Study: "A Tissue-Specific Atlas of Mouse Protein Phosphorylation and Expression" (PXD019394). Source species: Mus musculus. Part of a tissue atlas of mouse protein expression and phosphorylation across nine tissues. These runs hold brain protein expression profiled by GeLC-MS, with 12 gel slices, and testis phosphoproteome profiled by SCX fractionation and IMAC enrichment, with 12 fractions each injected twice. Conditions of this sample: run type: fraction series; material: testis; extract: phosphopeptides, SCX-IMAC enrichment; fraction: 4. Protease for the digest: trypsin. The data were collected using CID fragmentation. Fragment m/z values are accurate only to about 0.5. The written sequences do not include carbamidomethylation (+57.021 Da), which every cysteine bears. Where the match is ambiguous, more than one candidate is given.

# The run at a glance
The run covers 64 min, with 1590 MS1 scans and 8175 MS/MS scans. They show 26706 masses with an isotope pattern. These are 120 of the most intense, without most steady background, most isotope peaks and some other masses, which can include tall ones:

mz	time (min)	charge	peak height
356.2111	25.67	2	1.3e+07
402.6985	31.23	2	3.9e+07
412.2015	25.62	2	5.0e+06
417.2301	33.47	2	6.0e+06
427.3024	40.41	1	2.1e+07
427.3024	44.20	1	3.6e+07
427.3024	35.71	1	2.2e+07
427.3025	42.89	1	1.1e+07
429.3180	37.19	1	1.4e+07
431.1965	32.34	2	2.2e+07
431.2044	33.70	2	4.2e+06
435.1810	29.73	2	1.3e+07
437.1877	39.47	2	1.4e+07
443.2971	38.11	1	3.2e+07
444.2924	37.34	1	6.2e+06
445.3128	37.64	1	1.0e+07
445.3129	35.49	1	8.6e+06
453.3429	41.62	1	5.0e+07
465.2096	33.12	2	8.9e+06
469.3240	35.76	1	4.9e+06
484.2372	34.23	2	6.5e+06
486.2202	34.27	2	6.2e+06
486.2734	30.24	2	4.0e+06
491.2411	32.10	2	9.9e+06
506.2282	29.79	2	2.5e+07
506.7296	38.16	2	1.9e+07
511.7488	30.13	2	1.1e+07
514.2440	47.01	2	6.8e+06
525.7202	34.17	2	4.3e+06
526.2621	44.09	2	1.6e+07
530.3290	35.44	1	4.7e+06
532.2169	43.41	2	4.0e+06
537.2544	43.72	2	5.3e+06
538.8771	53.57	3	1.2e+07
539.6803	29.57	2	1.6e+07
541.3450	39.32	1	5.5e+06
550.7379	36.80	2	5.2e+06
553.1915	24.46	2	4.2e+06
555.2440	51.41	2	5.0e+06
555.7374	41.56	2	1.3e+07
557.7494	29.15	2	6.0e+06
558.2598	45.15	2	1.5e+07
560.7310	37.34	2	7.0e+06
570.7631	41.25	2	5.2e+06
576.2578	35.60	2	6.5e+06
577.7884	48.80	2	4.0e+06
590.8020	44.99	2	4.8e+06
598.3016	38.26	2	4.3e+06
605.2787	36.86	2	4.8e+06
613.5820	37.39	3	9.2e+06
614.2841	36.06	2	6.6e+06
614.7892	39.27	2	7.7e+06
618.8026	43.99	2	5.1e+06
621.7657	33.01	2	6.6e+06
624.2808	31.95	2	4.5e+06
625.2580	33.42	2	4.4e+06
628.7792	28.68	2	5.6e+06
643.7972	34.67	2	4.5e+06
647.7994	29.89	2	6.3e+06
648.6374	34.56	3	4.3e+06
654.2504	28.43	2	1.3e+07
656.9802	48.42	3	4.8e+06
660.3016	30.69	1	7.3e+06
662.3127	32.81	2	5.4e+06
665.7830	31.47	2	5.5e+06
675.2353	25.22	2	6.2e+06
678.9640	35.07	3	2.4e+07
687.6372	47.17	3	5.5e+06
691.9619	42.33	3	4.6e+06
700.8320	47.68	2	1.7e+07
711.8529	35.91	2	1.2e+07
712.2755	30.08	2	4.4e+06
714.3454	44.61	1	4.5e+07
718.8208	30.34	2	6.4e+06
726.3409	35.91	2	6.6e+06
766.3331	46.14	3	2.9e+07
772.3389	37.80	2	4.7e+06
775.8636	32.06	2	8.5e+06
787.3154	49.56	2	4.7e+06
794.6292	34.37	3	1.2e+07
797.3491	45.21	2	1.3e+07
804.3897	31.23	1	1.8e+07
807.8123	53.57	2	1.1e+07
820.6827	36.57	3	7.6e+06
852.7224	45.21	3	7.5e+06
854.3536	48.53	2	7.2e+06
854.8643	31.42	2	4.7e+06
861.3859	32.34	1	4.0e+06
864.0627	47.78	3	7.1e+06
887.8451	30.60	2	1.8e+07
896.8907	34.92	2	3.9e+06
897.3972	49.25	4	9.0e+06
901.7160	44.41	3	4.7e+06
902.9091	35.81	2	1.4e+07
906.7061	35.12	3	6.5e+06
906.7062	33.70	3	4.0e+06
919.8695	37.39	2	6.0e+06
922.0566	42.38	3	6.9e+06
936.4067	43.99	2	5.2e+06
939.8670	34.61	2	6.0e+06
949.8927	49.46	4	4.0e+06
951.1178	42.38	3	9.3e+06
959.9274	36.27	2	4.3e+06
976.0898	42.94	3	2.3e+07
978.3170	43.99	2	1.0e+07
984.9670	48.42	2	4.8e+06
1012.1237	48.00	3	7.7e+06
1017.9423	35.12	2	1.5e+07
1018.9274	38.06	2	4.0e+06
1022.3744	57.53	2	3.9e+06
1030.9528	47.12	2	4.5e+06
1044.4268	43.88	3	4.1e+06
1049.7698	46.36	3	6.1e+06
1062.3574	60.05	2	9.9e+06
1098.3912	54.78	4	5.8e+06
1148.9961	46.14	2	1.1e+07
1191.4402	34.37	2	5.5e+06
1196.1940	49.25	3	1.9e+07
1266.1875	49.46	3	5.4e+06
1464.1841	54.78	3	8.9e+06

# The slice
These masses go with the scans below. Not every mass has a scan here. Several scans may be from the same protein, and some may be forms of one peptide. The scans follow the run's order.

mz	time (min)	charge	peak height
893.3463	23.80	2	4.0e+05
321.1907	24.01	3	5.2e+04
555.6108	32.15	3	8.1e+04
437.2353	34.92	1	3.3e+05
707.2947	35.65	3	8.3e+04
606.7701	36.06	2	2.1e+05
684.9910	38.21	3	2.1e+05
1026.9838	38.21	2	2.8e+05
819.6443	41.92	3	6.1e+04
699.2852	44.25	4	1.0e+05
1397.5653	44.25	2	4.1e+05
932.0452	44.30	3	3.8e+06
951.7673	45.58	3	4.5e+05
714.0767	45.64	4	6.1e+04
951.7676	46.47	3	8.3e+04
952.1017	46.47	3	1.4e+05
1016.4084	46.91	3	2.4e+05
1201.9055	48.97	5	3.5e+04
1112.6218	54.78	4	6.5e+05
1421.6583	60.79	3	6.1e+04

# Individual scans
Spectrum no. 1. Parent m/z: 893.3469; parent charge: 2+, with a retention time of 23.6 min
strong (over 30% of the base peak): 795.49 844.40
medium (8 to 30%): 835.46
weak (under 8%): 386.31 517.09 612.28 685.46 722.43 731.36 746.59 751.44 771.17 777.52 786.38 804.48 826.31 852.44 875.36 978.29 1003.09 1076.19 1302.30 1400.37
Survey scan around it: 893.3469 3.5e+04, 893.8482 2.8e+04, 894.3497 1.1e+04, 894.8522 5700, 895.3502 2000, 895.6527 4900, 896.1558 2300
Ions assigned:
  386.31 y4
  612.28 y6 +PE
  1400.37 b12
  751.44 y14-H3PO4(2+)
  685.46 b7-H3PO4
  852.44 b8-H3PO4
  1076.19 b10-H3PO4
  1302.30 b12-H3PO4
  771.17 b15-H3PO4(2+)
  844.40 precursor-H3PO4(2+)
Peptide call: VSSSRS[+79.9663]VS[+79.9663]GS[+79.9663]PEPAAK
Probability correct: 0.45
Next best: VSS[+79.9663]SRSVS[+79.9663]GS[+79.9663]PEPAAK (prob. 0.20); VSSS[+79.9663]RSVS[+79.9663]GS[+79.9663]PEPAAK (prob. 0.15); VS[+79.9663]SSRSVS[+79.9663]GS[+79.9663]PEPAAK (prob. 0.05)
Positional isomers that this scan does not fully resolve.
Protein: Serine/arginine repetitive matrix protein 1 (Srrm1, Q52KI8)

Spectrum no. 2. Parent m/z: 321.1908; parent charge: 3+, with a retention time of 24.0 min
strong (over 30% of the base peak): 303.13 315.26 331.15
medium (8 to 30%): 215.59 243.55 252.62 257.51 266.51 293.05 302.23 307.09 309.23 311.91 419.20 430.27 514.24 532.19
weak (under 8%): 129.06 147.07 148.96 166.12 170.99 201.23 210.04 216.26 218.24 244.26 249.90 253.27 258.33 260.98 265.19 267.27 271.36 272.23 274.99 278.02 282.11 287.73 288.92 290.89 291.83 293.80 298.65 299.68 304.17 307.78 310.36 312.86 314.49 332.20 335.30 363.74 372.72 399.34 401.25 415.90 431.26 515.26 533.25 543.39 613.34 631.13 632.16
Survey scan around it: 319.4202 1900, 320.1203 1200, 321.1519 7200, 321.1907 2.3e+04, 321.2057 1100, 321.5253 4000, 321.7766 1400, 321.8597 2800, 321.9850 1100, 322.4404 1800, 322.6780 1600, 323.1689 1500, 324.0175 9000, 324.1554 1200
Ions assigned:
  147.07 y1 +K
  218.24 y2 +A
  331.15 y3 +I
  430.27 y4 +V
  215.59 y4(2+)
  543.39 y5 +I
  274.99 b2 +HH
  419.20 b4 +GS
  532.19 b5 +I
  514.24 b5-H2O
  257.51 b5-H2O(2+)
  315.26 precursor-H2O(3+)
  431.26 y4 iso1
  515.26 b5-H2O iso1
  533.25 b5 iso1
Peptide call: HHGSIVIAK
Probability correct: 0.99
Protein: Dynein axonemal assembly factor 9 (Dnaaf9, Q7TT23)

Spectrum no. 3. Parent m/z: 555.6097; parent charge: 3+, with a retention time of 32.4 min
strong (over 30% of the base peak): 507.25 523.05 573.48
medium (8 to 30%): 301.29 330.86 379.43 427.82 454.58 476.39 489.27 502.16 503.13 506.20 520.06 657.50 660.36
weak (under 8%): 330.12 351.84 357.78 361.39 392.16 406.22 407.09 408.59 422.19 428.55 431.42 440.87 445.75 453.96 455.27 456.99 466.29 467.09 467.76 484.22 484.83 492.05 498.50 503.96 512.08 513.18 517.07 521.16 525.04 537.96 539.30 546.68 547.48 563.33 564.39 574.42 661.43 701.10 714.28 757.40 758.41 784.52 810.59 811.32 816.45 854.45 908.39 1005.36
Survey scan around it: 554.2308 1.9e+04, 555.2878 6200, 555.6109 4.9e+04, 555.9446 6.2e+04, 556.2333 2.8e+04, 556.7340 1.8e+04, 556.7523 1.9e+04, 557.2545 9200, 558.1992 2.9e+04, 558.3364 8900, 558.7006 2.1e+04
Ions assigned:
  466.29 y4
  563.33 y5 +P
  660.36 y6 +P
  330.86 y6(2+)
  757.40 y7 +P
  379.43 y7(2+)
  854.45 y8 +P
  427.82 y8(2+)
  476.39 y9(2+) +P
  525.04 y10(2+) +P
  573.48 y11(2+) +P
  657.50 y13(2+) +PA
  701.10 y14(2+) +S
  520.06 b5
  714.28 b7 +PP
  811.32 b8 +P
  908.39 b9 +P
  1005.36 b10 +P
  422.19 b5-H3PO4
  502.16 b5-H2O
  454.58 b10-H3PO4(2+) or b9(2+)
  523.05 precursor-H3PO4(3+)
  467.09 y4 iso1
  521.16 b5 iso1
  661.43 y6 iso1
  758.41 y7 iso1
Peptide call: S[+79.9663]PSPAPPPPPPPPPPR
Probability correct: 0.60
Next best: SPS[+79.9663]PAPPPPPPPPPPR (prob. 0.35)
Positional isomers that this scan does not fully resolve.
Protein: Serine/arginine repetitive matrix protein 1 (Srrm1, Q52KI8)

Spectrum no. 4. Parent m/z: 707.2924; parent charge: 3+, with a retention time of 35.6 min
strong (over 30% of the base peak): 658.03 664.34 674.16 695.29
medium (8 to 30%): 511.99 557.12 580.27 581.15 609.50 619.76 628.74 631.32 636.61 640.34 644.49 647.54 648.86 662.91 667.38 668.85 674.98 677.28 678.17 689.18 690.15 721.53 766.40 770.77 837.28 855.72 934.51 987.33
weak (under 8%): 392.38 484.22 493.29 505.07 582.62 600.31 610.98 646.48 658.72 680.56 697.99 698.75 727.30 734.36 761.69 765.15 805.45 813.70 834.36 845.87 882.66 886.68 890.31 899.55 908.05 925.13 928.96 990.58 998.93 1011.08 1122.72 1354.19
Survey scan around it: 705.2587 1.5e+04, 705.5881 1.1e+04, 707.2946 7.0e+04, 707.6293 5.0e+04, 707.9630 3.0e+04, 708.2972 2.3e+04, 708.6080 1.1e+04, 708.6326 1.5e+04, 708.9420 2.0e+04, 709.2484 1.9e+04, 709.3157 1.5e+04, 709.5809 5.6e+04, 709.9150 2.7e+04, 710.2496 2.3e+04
Ions assigned:
  392.38 y4
  493.29 y5 +T
  580.27 y6 +S
  667.38 y7 +S
  766.40 y8 +V
  721.53 y15(2+)
  886.68 y17(2+) +YS[+79.9663]
  511.99 b4
  727.30 b13(2+)
  770.77 b14(2+) +S
  987.33 b19(2+)
  837.28 y17-H3PO4(2+)
  581.15 b5-H3PO4
  628.74 b12-H3PO4(2+)
  668.85 b12-H2O(2+)
  855.72 b16-H2O(2+)
  484.22 a4
  674.16 precursor-H3PO4(3+)
Peptide call: SFNYS[+79.9663]PSSSTSEVSSTSASK
Probability correct: 0.65
Next best: SFNYSPSS[+79.9663]STSEVSSTSASK (prob. 0.10); SFNYSPSSS[+79.9663]TSEVSSTSASK (prob. 0.05); SFNYSPS[+79.9663]SSTSEVSSTSASK (prob. 0.05)
Positional isomers that this scan does not fully resolve.
Protein: Regulation of nuclear pre-mRNA domain-containing protein 2 (Rprd2, Q6NXI6)

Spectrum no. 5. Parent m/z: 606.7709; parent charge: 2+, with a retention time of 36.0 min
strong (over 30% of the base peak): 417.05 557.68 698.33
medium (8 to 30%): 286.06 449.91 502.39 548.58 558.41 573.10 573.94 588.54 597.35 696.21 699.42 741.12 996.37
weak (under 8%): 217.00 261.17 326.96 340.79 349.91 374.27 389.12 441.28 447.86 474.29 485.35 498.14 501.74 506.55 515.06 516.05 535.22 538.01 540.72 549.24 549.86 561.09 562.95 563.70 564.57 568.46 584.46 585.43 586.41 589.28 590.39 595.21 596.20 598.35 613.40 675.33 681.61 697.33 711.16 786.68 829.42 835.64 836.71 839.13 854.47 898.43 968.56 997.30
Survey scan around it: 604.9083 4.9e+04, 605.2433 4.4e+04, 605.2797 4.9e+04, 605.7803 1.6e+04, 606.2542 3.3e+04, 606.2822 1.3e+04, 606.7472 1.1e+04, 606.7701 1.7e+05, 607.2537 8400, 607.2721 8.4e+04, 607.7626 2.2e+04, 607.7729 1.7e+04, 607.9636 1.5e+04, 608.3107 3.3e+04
Ions assigned:
  261.17 y2 +NK
  374.27 y3 +L
  502.39 y4 +Q
  698.33 y6 +PV
  829.42 y7 +M
  996.37 y8 +S[+79.9663]
  217.00 b2 +SE
  515.06 b4 +S[+79.9663]M
  711.16 b6 +PV
  898.43 y8-H3PO4
  449.91 y8-H3PO4(2+)
  286.06 b3-H3PO4
  417.05 b4-H3PO4
  854.47 b8-H3PO4
  557.68 precursor-H3PO4(2+)
  699.42 y6 iso1
  997.30 y8 iso1
Peptide call: SES[+79.9663]MPVQLNK
Probability correct: 0.95
Protein: TBC1 domain family member 5 (Tbc1d5, Q80XQ2)

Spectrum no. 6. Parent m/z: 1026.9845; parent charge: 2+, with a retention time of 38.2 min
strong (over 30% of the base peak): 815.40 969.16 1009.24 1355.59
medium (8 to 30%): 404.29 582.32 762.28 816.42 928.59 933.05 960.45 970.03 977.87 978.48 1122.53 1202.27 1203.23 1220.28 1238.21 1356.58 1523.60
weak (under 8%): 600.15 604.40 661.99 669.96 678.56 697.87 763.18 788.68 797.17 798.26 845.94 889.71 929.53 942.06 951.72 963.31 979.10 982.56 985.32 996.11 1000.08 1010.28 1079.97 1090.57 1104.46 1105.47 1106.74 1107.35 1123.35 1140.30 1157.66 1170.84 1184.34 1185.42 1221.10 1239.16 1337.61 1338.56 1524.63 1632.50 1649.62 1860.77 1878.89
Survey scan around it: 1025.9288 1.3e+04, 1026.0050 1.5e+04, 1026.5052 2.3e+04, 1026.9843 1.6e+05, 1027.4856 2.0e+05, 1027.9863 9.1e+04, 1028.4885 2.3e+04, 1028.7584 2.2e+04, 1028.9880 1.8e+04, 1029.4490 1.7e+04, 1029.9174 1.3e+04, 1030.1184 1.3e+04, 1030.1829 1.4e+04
Ions assigned:
  404.29 y3 +TQR
  604.40 y5 +SI
  815.40 y7 +PN
  928.59 y8 +L
  1157.66 y10 +QT
  1355.59 y12 +PT
  678.56 y12(2+)
  1523.60 y14 +PA
  762.28 y14(2+)
  845.94 y15(2+) +S[+79.9663]
  933.05 y17(2+) +SS
  1238.21 b12
  1649.62 b16
  1878.89 b18 +TQ
  1337.61 y12-H2O
  600.15 b7-H3PO4
  1107.35 b11-H2O
  1220.28 b12-H2O
  1632.50 b16-NH3
  1860.77 b18-H2O
  977.87 precursor-H3PO4(2+)
  816.42 y7 iso1
  929.53 y8 iso1
  1221.10 b12-H2O iso1
  1239.16 b12 iso1
  1356.58 y12 iso1
  1524.63 y14 iso1
Peptide call: STSSS[+79.9663]PAPTQTLPNSITQR
Probability correct: 0.95
Protein: Treacle protein (Tcof1, O08784)

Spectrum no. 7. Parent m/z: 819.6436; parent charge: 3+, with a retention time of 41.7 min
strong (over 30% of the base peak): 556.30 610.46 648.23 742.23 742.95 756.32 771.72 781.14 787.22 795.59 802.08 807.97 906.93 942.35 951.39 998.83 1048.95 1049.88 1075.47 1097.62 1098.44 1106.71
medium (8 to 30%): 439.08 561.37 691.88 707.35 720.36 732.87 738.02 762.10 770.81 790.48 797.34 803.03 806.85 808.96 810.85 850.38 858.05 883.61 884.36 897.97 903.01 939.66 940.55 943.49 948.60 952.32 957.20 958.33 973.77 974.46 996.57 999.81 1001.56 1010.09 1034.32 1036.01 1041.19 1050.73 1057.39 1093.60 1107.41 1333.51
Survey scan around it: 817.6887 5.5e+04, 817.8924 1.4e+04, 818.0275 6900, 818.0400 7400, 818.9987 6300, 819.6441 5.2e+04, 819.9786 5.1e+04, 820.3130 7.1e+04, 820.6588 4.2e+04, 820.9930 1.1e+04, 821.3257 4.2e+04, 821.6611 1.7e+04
Ions assigned:
  439.08 y3 +S[+79.9663]PR
  756.32 y6 +DDS
  610.46 y10(2+)
  691.88 y11(2+) +Y
  742.23 y12(2+) +T
  806.85 y13(2+) +E
  850.38 y14(2+) +S
  951.39 y16(2+) +SD
  1106.71 y19(2+) +PNV
  556.30 b5
  974.46 b9
  1075.47 b10 +T
  720.36 b13(2+) +YNS
  1010.09 b18(2+)
  1093.60 b19(2+) +S[+79.9663]
  561.37 y10-H3PO4(2+)
  787.22 precursor-H3PO4(3+)
Peptide call: NMPNVSDSETYNSDFDDSS[+79.9663]PR
Probability correct: 0.80
Next best: NMPNVSDSETYNSDFDDS[+79.9663]SPR (prob. 0.15)
Positional isomers that this scan does not fully resolve.
Protein: Deoxynucleotidyltransferase terminal-interacting protein 2 (Dnttip2, Q8R2M2)

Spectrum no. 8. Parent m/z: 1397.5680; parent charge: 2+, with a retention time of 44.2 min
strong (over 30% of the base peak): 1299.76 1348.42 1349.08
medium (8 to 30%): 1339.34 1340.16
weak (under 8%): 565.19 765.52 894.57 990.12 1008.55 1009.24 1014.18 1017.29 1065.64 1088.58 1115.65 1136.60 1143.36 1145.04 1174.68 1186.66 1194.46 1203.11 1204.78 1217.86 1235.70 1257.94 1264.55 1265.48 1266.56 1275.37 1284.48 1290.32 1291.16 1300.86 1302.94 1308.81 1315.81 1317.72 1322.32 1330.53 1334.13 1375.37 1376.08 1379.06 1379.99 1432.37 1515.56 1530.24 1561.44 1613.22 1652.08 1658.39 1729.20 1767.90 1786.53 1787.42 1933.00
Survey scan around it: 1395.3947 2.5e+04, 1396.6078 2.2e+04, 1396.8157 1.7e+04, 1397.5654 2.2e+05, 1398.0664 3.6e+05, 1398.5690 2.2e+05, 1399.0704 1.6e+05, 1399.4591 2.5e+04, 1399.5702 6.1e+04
Ions assigned:
  894.57 y8
  1008.55 y9 +N
  1065.64 y10 +G
  1136.60 y11 +A
  1264.55 y12 +K
  1652.08 y15 +EEE
  1658.39 b13
  1115.65 b19(2+)
  1203.11 y21-H3PO4(2+)
  1348.42 precursor-H3PO4(2+)
  1265.48 y12 iso1
Peptide call: GAYCDLS[+79.9663]S[+79.9663]EEEEKAGNESLGVVYK
Probability correct: 0.85
Next best: GAY[+79.9663]CDLSS[+79.9663]EEEEKAGNESLGVVYK (prob. 0.05); GAY[+79.9663]CDLS[+79.9663]SEEEEKAGNESLGVVYK (prob. 0.05)
Positional isomers that this scan does not fully resolve.
Protein: Ring finger protein 113A2 (Rnf113a2, Q14B01)

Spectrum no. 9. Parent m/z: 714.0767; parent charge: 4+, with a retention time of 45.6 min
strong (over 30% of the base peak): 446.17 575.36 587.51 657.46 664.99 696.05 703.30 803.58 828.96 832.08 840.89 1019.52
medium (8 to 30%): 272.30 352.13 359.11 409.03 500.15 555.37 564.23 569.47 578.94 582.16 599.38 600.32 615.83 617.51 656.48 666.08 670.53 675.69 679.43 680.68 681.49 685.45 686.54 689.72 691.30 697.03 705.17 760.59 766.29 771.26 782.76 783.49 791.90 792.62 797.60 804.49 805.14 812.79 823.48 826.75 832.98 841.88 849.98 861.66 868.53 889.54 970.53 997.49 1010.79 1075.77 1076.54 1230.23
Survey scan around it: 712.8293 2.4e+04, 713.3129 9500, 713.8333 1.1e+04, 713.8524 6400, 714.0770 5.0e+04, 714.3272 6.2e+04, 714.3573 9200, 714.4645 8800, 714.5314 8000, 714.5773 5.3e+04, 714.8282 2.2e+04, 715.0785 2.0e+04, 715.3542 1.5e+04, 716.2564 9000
Ions assigned:
  272.30 y2 +PR
  359.11 y3 +S
  446.17 y4 +S
  575.36 y5 +E
  703.30 y6 +Q
  352.13 y6(2+)
  587.51 y10(2+)
  615.83 b12(2+)
  840.89 b16(2+)
  889.54 b17(2+) +P
  1019.52 b19(2+) +PY
  657.46 b13-H3PO4(2+)
  791.90 b16-H3PO4(2+)
  832.08 b16-H2O(2+)
  970.53 b19-H3PO4(2+)
  812.79 y14(2+) or y15-H3PO4(2+)
  689.72 precursor-H3PO4(4+)
Peptide call: S[+79.9663]PLLSASHSGNVT[+79.9663]PTAPPYLQESSPR
Probability correct: 0.25
Next best: SPLLSASHS[+79.9663]GNVT[+79.9663]PTAPPYLQESSPR (prob. 0.20); SPLLSAS[+79.9663]HSGNVT[+79.9663]PTAPPYLQESSPR (prob. 0.10); SPLLS[+79.9663]ASHSGNVT[+79.9663]PTAPPYLQESSPR (prob. 0.10)
Positional isomers that this scan does not fully resolve.
Protein: Type 2 phosphatidylinositol 4,5-bisphosphate 4-phosphatase (Pip4p2, Q9CZX7), if the peptide is right

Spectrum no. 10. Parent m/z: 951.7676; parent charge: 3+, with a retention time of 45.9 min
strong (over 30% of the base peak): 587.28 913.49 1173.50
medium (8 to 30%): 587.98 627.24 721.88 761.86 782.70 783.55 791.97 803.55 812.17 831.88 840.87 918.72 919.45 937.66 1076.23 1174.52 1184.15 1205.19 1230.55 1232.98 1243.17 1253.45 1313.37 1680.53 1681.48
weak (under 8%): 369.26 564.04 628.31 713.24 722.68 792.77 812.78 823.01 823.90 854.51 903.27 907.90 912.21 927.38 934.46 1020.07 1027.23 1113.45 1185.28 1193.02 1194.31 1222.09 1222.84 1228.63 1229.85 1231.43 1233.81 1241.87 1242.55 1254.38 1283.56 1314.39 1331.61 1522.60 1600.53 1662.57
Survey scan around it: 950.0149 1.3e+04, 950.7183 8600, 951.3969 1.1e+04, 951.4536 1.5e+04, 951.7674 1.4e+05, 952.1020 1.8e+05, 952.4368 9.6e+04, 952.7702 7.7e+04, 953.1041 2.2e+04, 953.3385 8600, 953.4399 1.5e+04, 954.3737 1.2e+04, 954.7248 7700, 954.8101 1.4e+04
Ions assigned:
  1173.50 y10
  587.28 y10(2+)
  721.88 y13(2+) +PTA
  812.17 y14(2+) +T[+79.9663]
  918.72 y16(2+) +NV
  1222.09 y22(2+)
  1230.55 b12
  1680.53 b16
  937.66 b18(2+) +PP
  803.55 y14-H2O(2+)
  1113.45 b11-H2O
  1662.57 b16-H2O
  791.97 b16-H3PO4(2+)
  831.88 b16-H2O(2+)
  1027.23 b20-H3PO4(2+)
  1242.55 b24-H3PO4(2+)
  840.87 b16(2+) or b17-H3PO4(2+)
  1076.23 b20(2+) or y9
  1174.52 y10 iso1
  1231.43 b12 iso1
  1681.48 b16 iso1
Peptide call: SPLLS[+79.9663]ASHSGNVT[+79.9663]PTAPPYLQESSPR
Probability correct: 0.25
Next best: SPLLSAS[+79.9663]HSGNVT[+79.9663]PTAPPYLQESSPR (prob. 0.15); S[+79.9663]PLLSASHSGNVT[+79.9663]PTAPPYLQESSPR (prob. 0.10); SPLLSASHS[+79.9663]GNVT[+79.9663]PTAPPYLQESSPR (prob. 0.10)
Positional isomers that this scan does not fully resolve.
Protein: Type 2 phosphatidylinositol 4,5-bisphosphate 4-phosphatase (Pip4p2, Q9CZX7), if the peptide is right

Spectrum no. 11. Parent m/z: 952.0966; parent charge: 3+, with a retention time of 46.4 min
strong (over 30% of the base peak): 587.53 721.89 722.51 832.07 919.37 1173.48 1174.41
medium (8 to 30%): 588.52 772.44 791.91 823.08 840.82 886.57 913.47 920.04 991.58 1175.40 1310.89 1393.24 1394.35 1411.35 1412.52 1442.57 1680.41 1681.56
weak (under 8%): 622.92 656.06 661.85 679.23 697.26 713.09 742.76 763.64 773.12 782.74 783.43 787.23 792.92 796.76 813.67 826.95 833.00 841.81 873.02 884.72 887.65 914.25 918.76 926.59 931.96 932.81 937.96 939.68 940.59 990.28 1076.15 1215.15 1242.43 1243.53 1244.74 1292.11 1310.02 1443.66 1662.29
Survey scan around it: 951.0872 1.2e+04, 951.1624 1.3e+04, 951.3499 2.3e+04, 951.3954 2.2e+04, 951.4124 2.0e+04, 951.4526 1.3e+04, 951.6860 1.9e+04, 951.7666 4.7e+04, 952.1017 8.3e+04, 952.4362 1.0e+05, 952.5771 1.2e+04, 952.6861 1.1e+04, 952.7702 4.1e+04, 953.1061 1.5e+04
Ions assigned:
  1173.48 y10
  587.53 y10(2+)
  622.92 y11(2+) +A
  1442.57 y13 +PT
  721.89 y13(2+)
  772.44 y14(2+) +T
  1411.35 b13
  1680.41 b16 +PTA
  840.82 b16(2+)
  937.96 b18(2+) +PP
  791.91 b16-H3PO4(2+)
  1242.43 b24-H3PO4(2+)
  832.07 b16-H2O(2+) or b16-NH3(2+)
  919.37 precursor-H3PO4(3+)
  1174.41 y10 iso1
  1412.52 b13 iso1
  1443.66 y13 iso1
  1681.56 b16 iso1
Peptide call: S[+79.9663]PLLSASHS[+79.9663]GNVTPTAPPYLQESSPR via the M+1 peak
Probability correct: 0.15
Next best: S[+79.9663]PLLS[+79.9663]ASHSGNVTPTAPPYLQESSPR via the M+1 peak (prob. 0.15); S[+79.9663]PLLSAS[+79.9663]HSGNVTPTAPPYLQESSPR via the M+1 peak (prob. 0.15); SPLLS[+79.9663]ASHS[+79.9663]GNVTPTAPPYLQESSPR via the M+1 peak (prob. 0.10)
Positional isomers that this scan does not fully resolve.
Protein: Type 2 phosphatidylinositol 4,5-bisphosphate 4-phosphatase (Pip4p2, Q9CZX7), if the peptide is right

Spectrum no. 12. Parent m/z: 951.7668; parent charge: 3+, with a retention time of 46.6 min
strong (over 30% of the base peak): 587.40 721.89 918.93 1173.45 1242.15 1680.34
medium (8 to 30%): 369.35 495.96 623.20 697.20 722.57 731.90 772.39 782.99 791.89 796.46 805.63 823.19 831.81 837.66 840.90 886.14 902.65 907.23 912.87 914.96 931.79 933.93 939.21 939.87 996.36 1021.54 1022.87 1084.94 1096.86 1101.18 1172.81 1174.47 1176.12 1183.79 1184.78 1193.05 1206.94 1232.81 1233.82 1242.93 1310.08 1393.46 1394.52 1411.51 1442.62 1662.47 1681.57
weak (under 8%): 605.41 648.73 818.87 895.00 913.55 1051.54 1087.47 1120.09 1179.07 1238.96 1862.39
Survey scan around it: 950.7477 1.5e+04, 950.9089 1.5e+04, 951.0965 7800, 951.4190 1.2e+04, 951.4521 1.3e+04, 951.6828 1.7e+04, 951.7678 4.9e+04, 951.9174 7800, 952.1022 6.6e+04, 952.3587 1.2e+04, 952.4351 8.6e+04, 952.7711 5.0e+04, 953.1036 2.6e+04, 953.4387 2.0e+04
Ions assigned:
  1173.45 y10
  587.40 y10(2+)
  1442.62 y13 +PTA
  721.89 y13(2+)
  772.39 y14(2+) +T
  907.23 y17(2+) +GNV
  1411.51 b13
  805.63 b15(2+) +PT
  1680.34 b16 +A
  840.90 b16(2+)
  1393.46 b13-H2O
  697.20 b13-H2O(2+)
  796.46 b15-H2O(2+)
  1662.47 b16-H2O
  791.89 b16-H3PO4(2+)
  831.81 b16-H2O(2+)
  1242.15 b24-H3PO4(2+)
  918.93 precursor-H3PO4(3+)
  1174.47 y10 iso1
  1394.52 b13-H2O iso1
Peptide call: S[+79.9663]PLLSAS[+79.9663]HSGNVTPTAPPYLQESSPR
Probability correct: 0.15
Next best: SPLLS[+79.9663]AS[+79.9663]HSGNVTPTAPPYLQESSPR (prob. 0.15); S[+79.9663]PLLS[+79.9663]ASHSGNVTPTAPPYLQESSPR (prob. 0.15); S[+79.9663]PLLSASHS[+79.9663]GNVTPTAPPYLQESSPR (prob. 0.15)
Positional isomers that this scan does not fully resolve.
Protein: Type 2 phosphatidylinositol 4,5-bisphosphate 4-phosphatase (Pip4p2, Q9CZX7), if the peptide is right

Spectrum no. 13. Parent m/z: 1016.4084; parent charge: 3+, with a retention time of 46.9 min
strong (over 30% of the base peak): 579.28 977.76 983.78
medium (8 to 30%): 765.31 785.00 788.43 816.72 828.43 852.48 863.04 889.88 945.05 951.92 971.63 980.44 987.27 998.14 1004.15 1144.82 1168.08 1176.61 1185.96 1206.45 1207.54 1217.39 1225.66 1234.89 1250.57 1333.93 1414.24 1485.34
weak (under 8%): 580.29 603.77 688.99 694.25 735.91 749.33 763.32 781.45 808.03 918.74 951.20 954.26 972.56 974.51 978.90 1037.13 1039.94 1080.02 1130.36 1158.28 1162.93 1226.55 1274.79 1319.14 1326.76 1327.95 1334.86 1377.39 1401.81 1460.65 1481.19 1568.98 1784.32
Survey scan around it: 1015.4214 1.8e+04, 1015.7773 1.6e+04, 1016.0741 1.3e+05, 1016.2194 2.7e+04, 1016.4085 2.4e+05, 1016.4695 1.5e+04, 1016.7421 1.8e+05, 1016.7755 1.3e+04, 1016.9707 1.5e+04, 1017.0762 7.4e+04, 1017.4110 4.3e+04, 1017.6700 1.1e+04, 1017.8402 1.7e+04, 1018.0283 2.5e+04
Ions assigned:
  579.28 y5
  765.31 y6 +W
  852.48 y7 +S
  980.44 y8 +Q
  1206.45 y10 +PE
  603.77 y10(2+)
  1460.65 y12 +SS[+79.9663]
  781.45 y13(2+) +T
  816.72 y14(2+) +A
  951.92 y16(2+) +RL
  1130.36 y19(2+) +NED
  1234.89 b20(2+)
  1326.76 b22(2+) +PS
  1250.57 y21-H2O(2+)
  694.25 b12-H3PO4(2+)
  785.00 b13-H2O(2+)
  788.43 b14-H3PO4(2+)
  828.43 b14-H2O(2+)
  1225.66 b20-H2O(2+)
  1327.95 b23-H3PO4(2+)
  1401.81 b24-H3PO4(2+)
  1185.96 y20-H2O(2+) or b20-H3PO4(2+)
  983.78 precursor-H3PO4(3+)
  580.29 y5 iso1
Peptide call: MES[+79.9663]TEENEDRLATSS[+79.9663]PEQSWPSTFK via the M+1 peak
Probability correct: 0.45
Next best: MEST[+79.9663]EENEDRLATSS[+79.9663]PEQSWPSTFK via the M+1 peak (prob. 0.25); MES[+79.9663]TEENEDRLATS[+79.9663]SPEQSWPSTFK via the M+1 peak (prob. 0.10); MESTEENEDRLAT[+79.9663]SS[+79.9663]PEQSWPSTFK via the M+1 peak (prob. 0.05)
Positional isomers that this scan does not fully resolve.
Protein: Protein PML (Pml, Q60953)

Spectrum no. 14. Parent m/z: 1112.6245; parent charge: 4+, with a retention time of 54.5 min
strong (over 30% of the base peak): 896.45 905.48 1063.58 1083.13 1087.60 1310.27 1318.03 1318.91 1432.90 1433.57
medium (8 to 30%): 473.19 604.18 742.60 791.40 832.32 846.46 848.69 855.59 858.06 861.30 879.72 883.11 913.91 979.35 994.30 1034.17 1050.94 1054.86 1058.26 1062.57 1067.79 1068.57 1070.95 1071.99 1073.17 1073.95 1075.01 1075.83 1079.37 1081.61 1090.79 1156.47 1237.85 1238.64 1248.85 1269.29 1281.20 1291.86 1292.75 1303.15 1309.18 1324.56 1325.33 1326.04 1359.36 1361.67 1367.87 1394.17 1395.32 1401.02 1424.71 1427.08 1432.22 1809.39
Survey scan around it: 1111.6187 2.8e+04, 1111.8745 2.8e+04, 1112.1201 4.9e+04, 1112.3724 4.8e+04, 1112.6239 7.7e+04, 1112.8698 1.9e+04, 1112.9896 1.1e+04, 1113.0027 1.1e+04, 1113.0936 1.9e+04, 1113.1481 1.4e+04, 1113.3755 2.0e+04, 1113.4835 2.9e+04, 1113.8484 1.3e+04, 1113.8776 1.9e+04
Ions assigned: nothing assigned
Peptide call: not identified

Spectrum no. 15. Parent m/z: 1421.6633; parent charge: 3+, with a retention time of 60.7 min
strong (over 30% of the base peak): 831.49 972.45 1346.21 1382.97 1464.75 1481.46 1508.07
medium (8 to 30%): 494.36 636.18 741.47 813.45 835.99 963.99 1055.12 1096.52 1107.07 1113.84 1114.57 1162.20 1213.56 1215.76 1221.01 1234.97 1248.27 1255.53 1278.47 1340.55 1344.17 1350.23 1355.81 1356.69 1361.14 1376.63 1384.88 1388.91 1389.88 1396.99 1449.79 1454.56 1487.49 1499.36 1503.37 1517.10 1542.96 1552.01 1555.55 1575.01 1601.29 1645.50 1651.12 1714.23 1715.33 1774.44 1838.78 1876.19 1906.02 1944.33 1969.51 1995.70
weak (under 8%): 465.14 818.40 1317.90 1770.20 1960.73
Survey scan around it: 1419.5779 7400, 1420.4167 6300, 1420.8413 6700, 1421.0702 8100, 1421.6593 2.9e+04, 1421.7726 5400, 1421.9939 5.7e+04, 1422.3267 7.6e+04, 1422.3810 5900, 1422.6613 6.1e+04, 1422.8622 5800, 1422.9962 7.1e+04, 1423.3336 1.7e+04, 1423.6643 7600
Ions assigned:
  494.36 y4
  831.49 y7 +LSH
  1114.57 y10 +PAD
  1213.56 y11 +V
  1481.46 y14 +PGN
  741.47 y14(2+)
  972.45 y18(2+)
  1464.75 y27(2+)
  1508.07 y28(2+) +S
  1601.29 y29(2+) +W
  1906.02 y35(2+)
  1346.21 y37(3+) +PE
  835.99 b15(2+)
  1096.52 y10-H2O
  1552.01 y29-H3PO4(2+)
  1382.97 b25-H2O(2+)
  1575.01 b29(2+) or b30-H3PO4(2+)
  1388.91 precursor-H3PO4(3+)
Peptide call: LLPEPLQASLWSPS[+79.9663]AVCGMTTPPTS[+79.9663]PGNVPADLSHPYSK
Probability correct: 0.30
Next best: LLPEPLQASLWSPSAVCGMTT[+79.9663]PPTS[+79.9663]PGNVPADLSHPYSK (prob. 0.25); LLPEPLQASLWSPSAVCGMT[+79.9663]TPPTS[+79.9663]PGNVPADLSHPYSK (prob. 0.10); LLPEPLQASLWS[+79.9663]PSAVCGMTTPPTS[+79.9663]PGNVPADLSHPYSK (prob. 0.10)
Positional isomers that this scan does not fully resolve.
Protein: Hamartin (Tsc1, Q9EP53), if the peptide is right

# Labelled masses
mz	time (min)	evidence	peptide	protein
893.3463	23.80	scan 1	VSSSRS[+79.9663]VS[+79.9663]GS[+79.9663]PEPAAK (site uncertain)	Srrm1
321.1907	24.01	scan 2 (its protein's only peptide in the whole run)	HHGSIVIAK	Dnaaf9 (rests on one peptide)
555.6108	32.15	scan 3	S[+79.9663]PSPAPPPPPPPPPPR (site uncertain)	Srrm1
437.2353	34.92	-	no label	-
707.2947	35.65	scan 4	SFNYS[+79.9663]PSSSTSEVSSTSASK (site uncertain)	Rprd2
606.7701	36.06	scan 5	SES[+79.9663]MPVQLNK	Tbc1d5
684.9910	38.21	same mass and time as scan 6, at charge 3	STSSS[+79.9663]PAPTQTLPNSITQR	Tcof1
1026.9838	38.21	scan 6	STSSS[+79.9663]PAPTQTLPNSITQR	Tcof1
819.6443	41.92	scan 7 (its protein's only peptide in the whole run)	NMPNVSDSETYNSDFDDSS[+79.9663]PR (site uncertain)	Dnttip2 (rests on one peptide)
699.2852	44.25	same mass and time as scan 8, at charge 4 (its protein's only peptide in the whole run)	GAYCDLS[+79.9663]S[+79.9663]EEEEKAGNESLGVVYK (site uncertain)	Rnf113a2 (rests on one peptide)
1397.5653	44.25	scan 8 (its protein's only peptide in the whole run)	GAYCDLS[+79.9663]S[+79.9663]EEEEKAGNESLGVVYK (site uncertain)	Rnf113a2 (rests on one peptide)
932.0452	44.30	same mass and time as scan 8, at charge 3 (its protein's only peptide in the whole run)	GAYCDLS[+79.9663]S[+79.9663]EEEEKAGNESLGVVYK (site uncertain)	Rnf113a2 (rests on one peptide)
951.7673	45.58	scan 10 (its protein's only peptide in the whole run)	SPLLS[+79.9663]ASHSGNVT[+79.9663]PTAPPYLQESSPR (only a guess)	Pip4p2, if the peptide is right (rests on one peptide)
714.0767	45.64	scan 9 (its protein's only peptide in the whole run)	S[+79.9663]PLLSASHSGNVT[+79.9663]PTAPPYLQESSPR (only a guess)	Pip4p2, if the peptide is right (rests on one peptide)
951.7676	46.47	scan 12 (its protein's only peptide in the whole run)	S[+79.9663]PLLSAS[+79.9663]HSGNVTPTAPPYLQESSPR (only a guess)	Pip4p2, if the peptide is right (rests on one peptide)
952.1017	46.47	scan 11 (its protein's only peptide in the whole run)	S[+79.9663]PLLSASHS[+79.9663]GNVTPTAPPYLQESSPR via the M+1 peak (only a guess)	Pip4p2, if the peptide is right (rests on one peptide)
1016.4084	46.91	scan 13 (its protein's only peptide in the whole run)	MES[+79.9663]TEENEDRLATSS[+79.9663]PEQSWPSTFK via the M+1 peak (site uncertain)	Pml (rests on one peptide)
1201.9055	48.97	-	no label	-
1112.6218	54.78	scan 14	no label	-
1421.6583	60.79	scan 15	LLPEPLQASLWSPS[+79.9663]AVCGMTTPPTS[+79.9663]PGNVPADLSHPYSK (only a guess)	Tsc1, if the peptide is right

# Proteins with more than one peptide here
- Scans 1 and 3: 2 peptides of Serine/arginine repetitive matrix protein 1 (Srrm1, Q52KI8). These scans cover residues 572-587 and 788-803 of its 946 residues.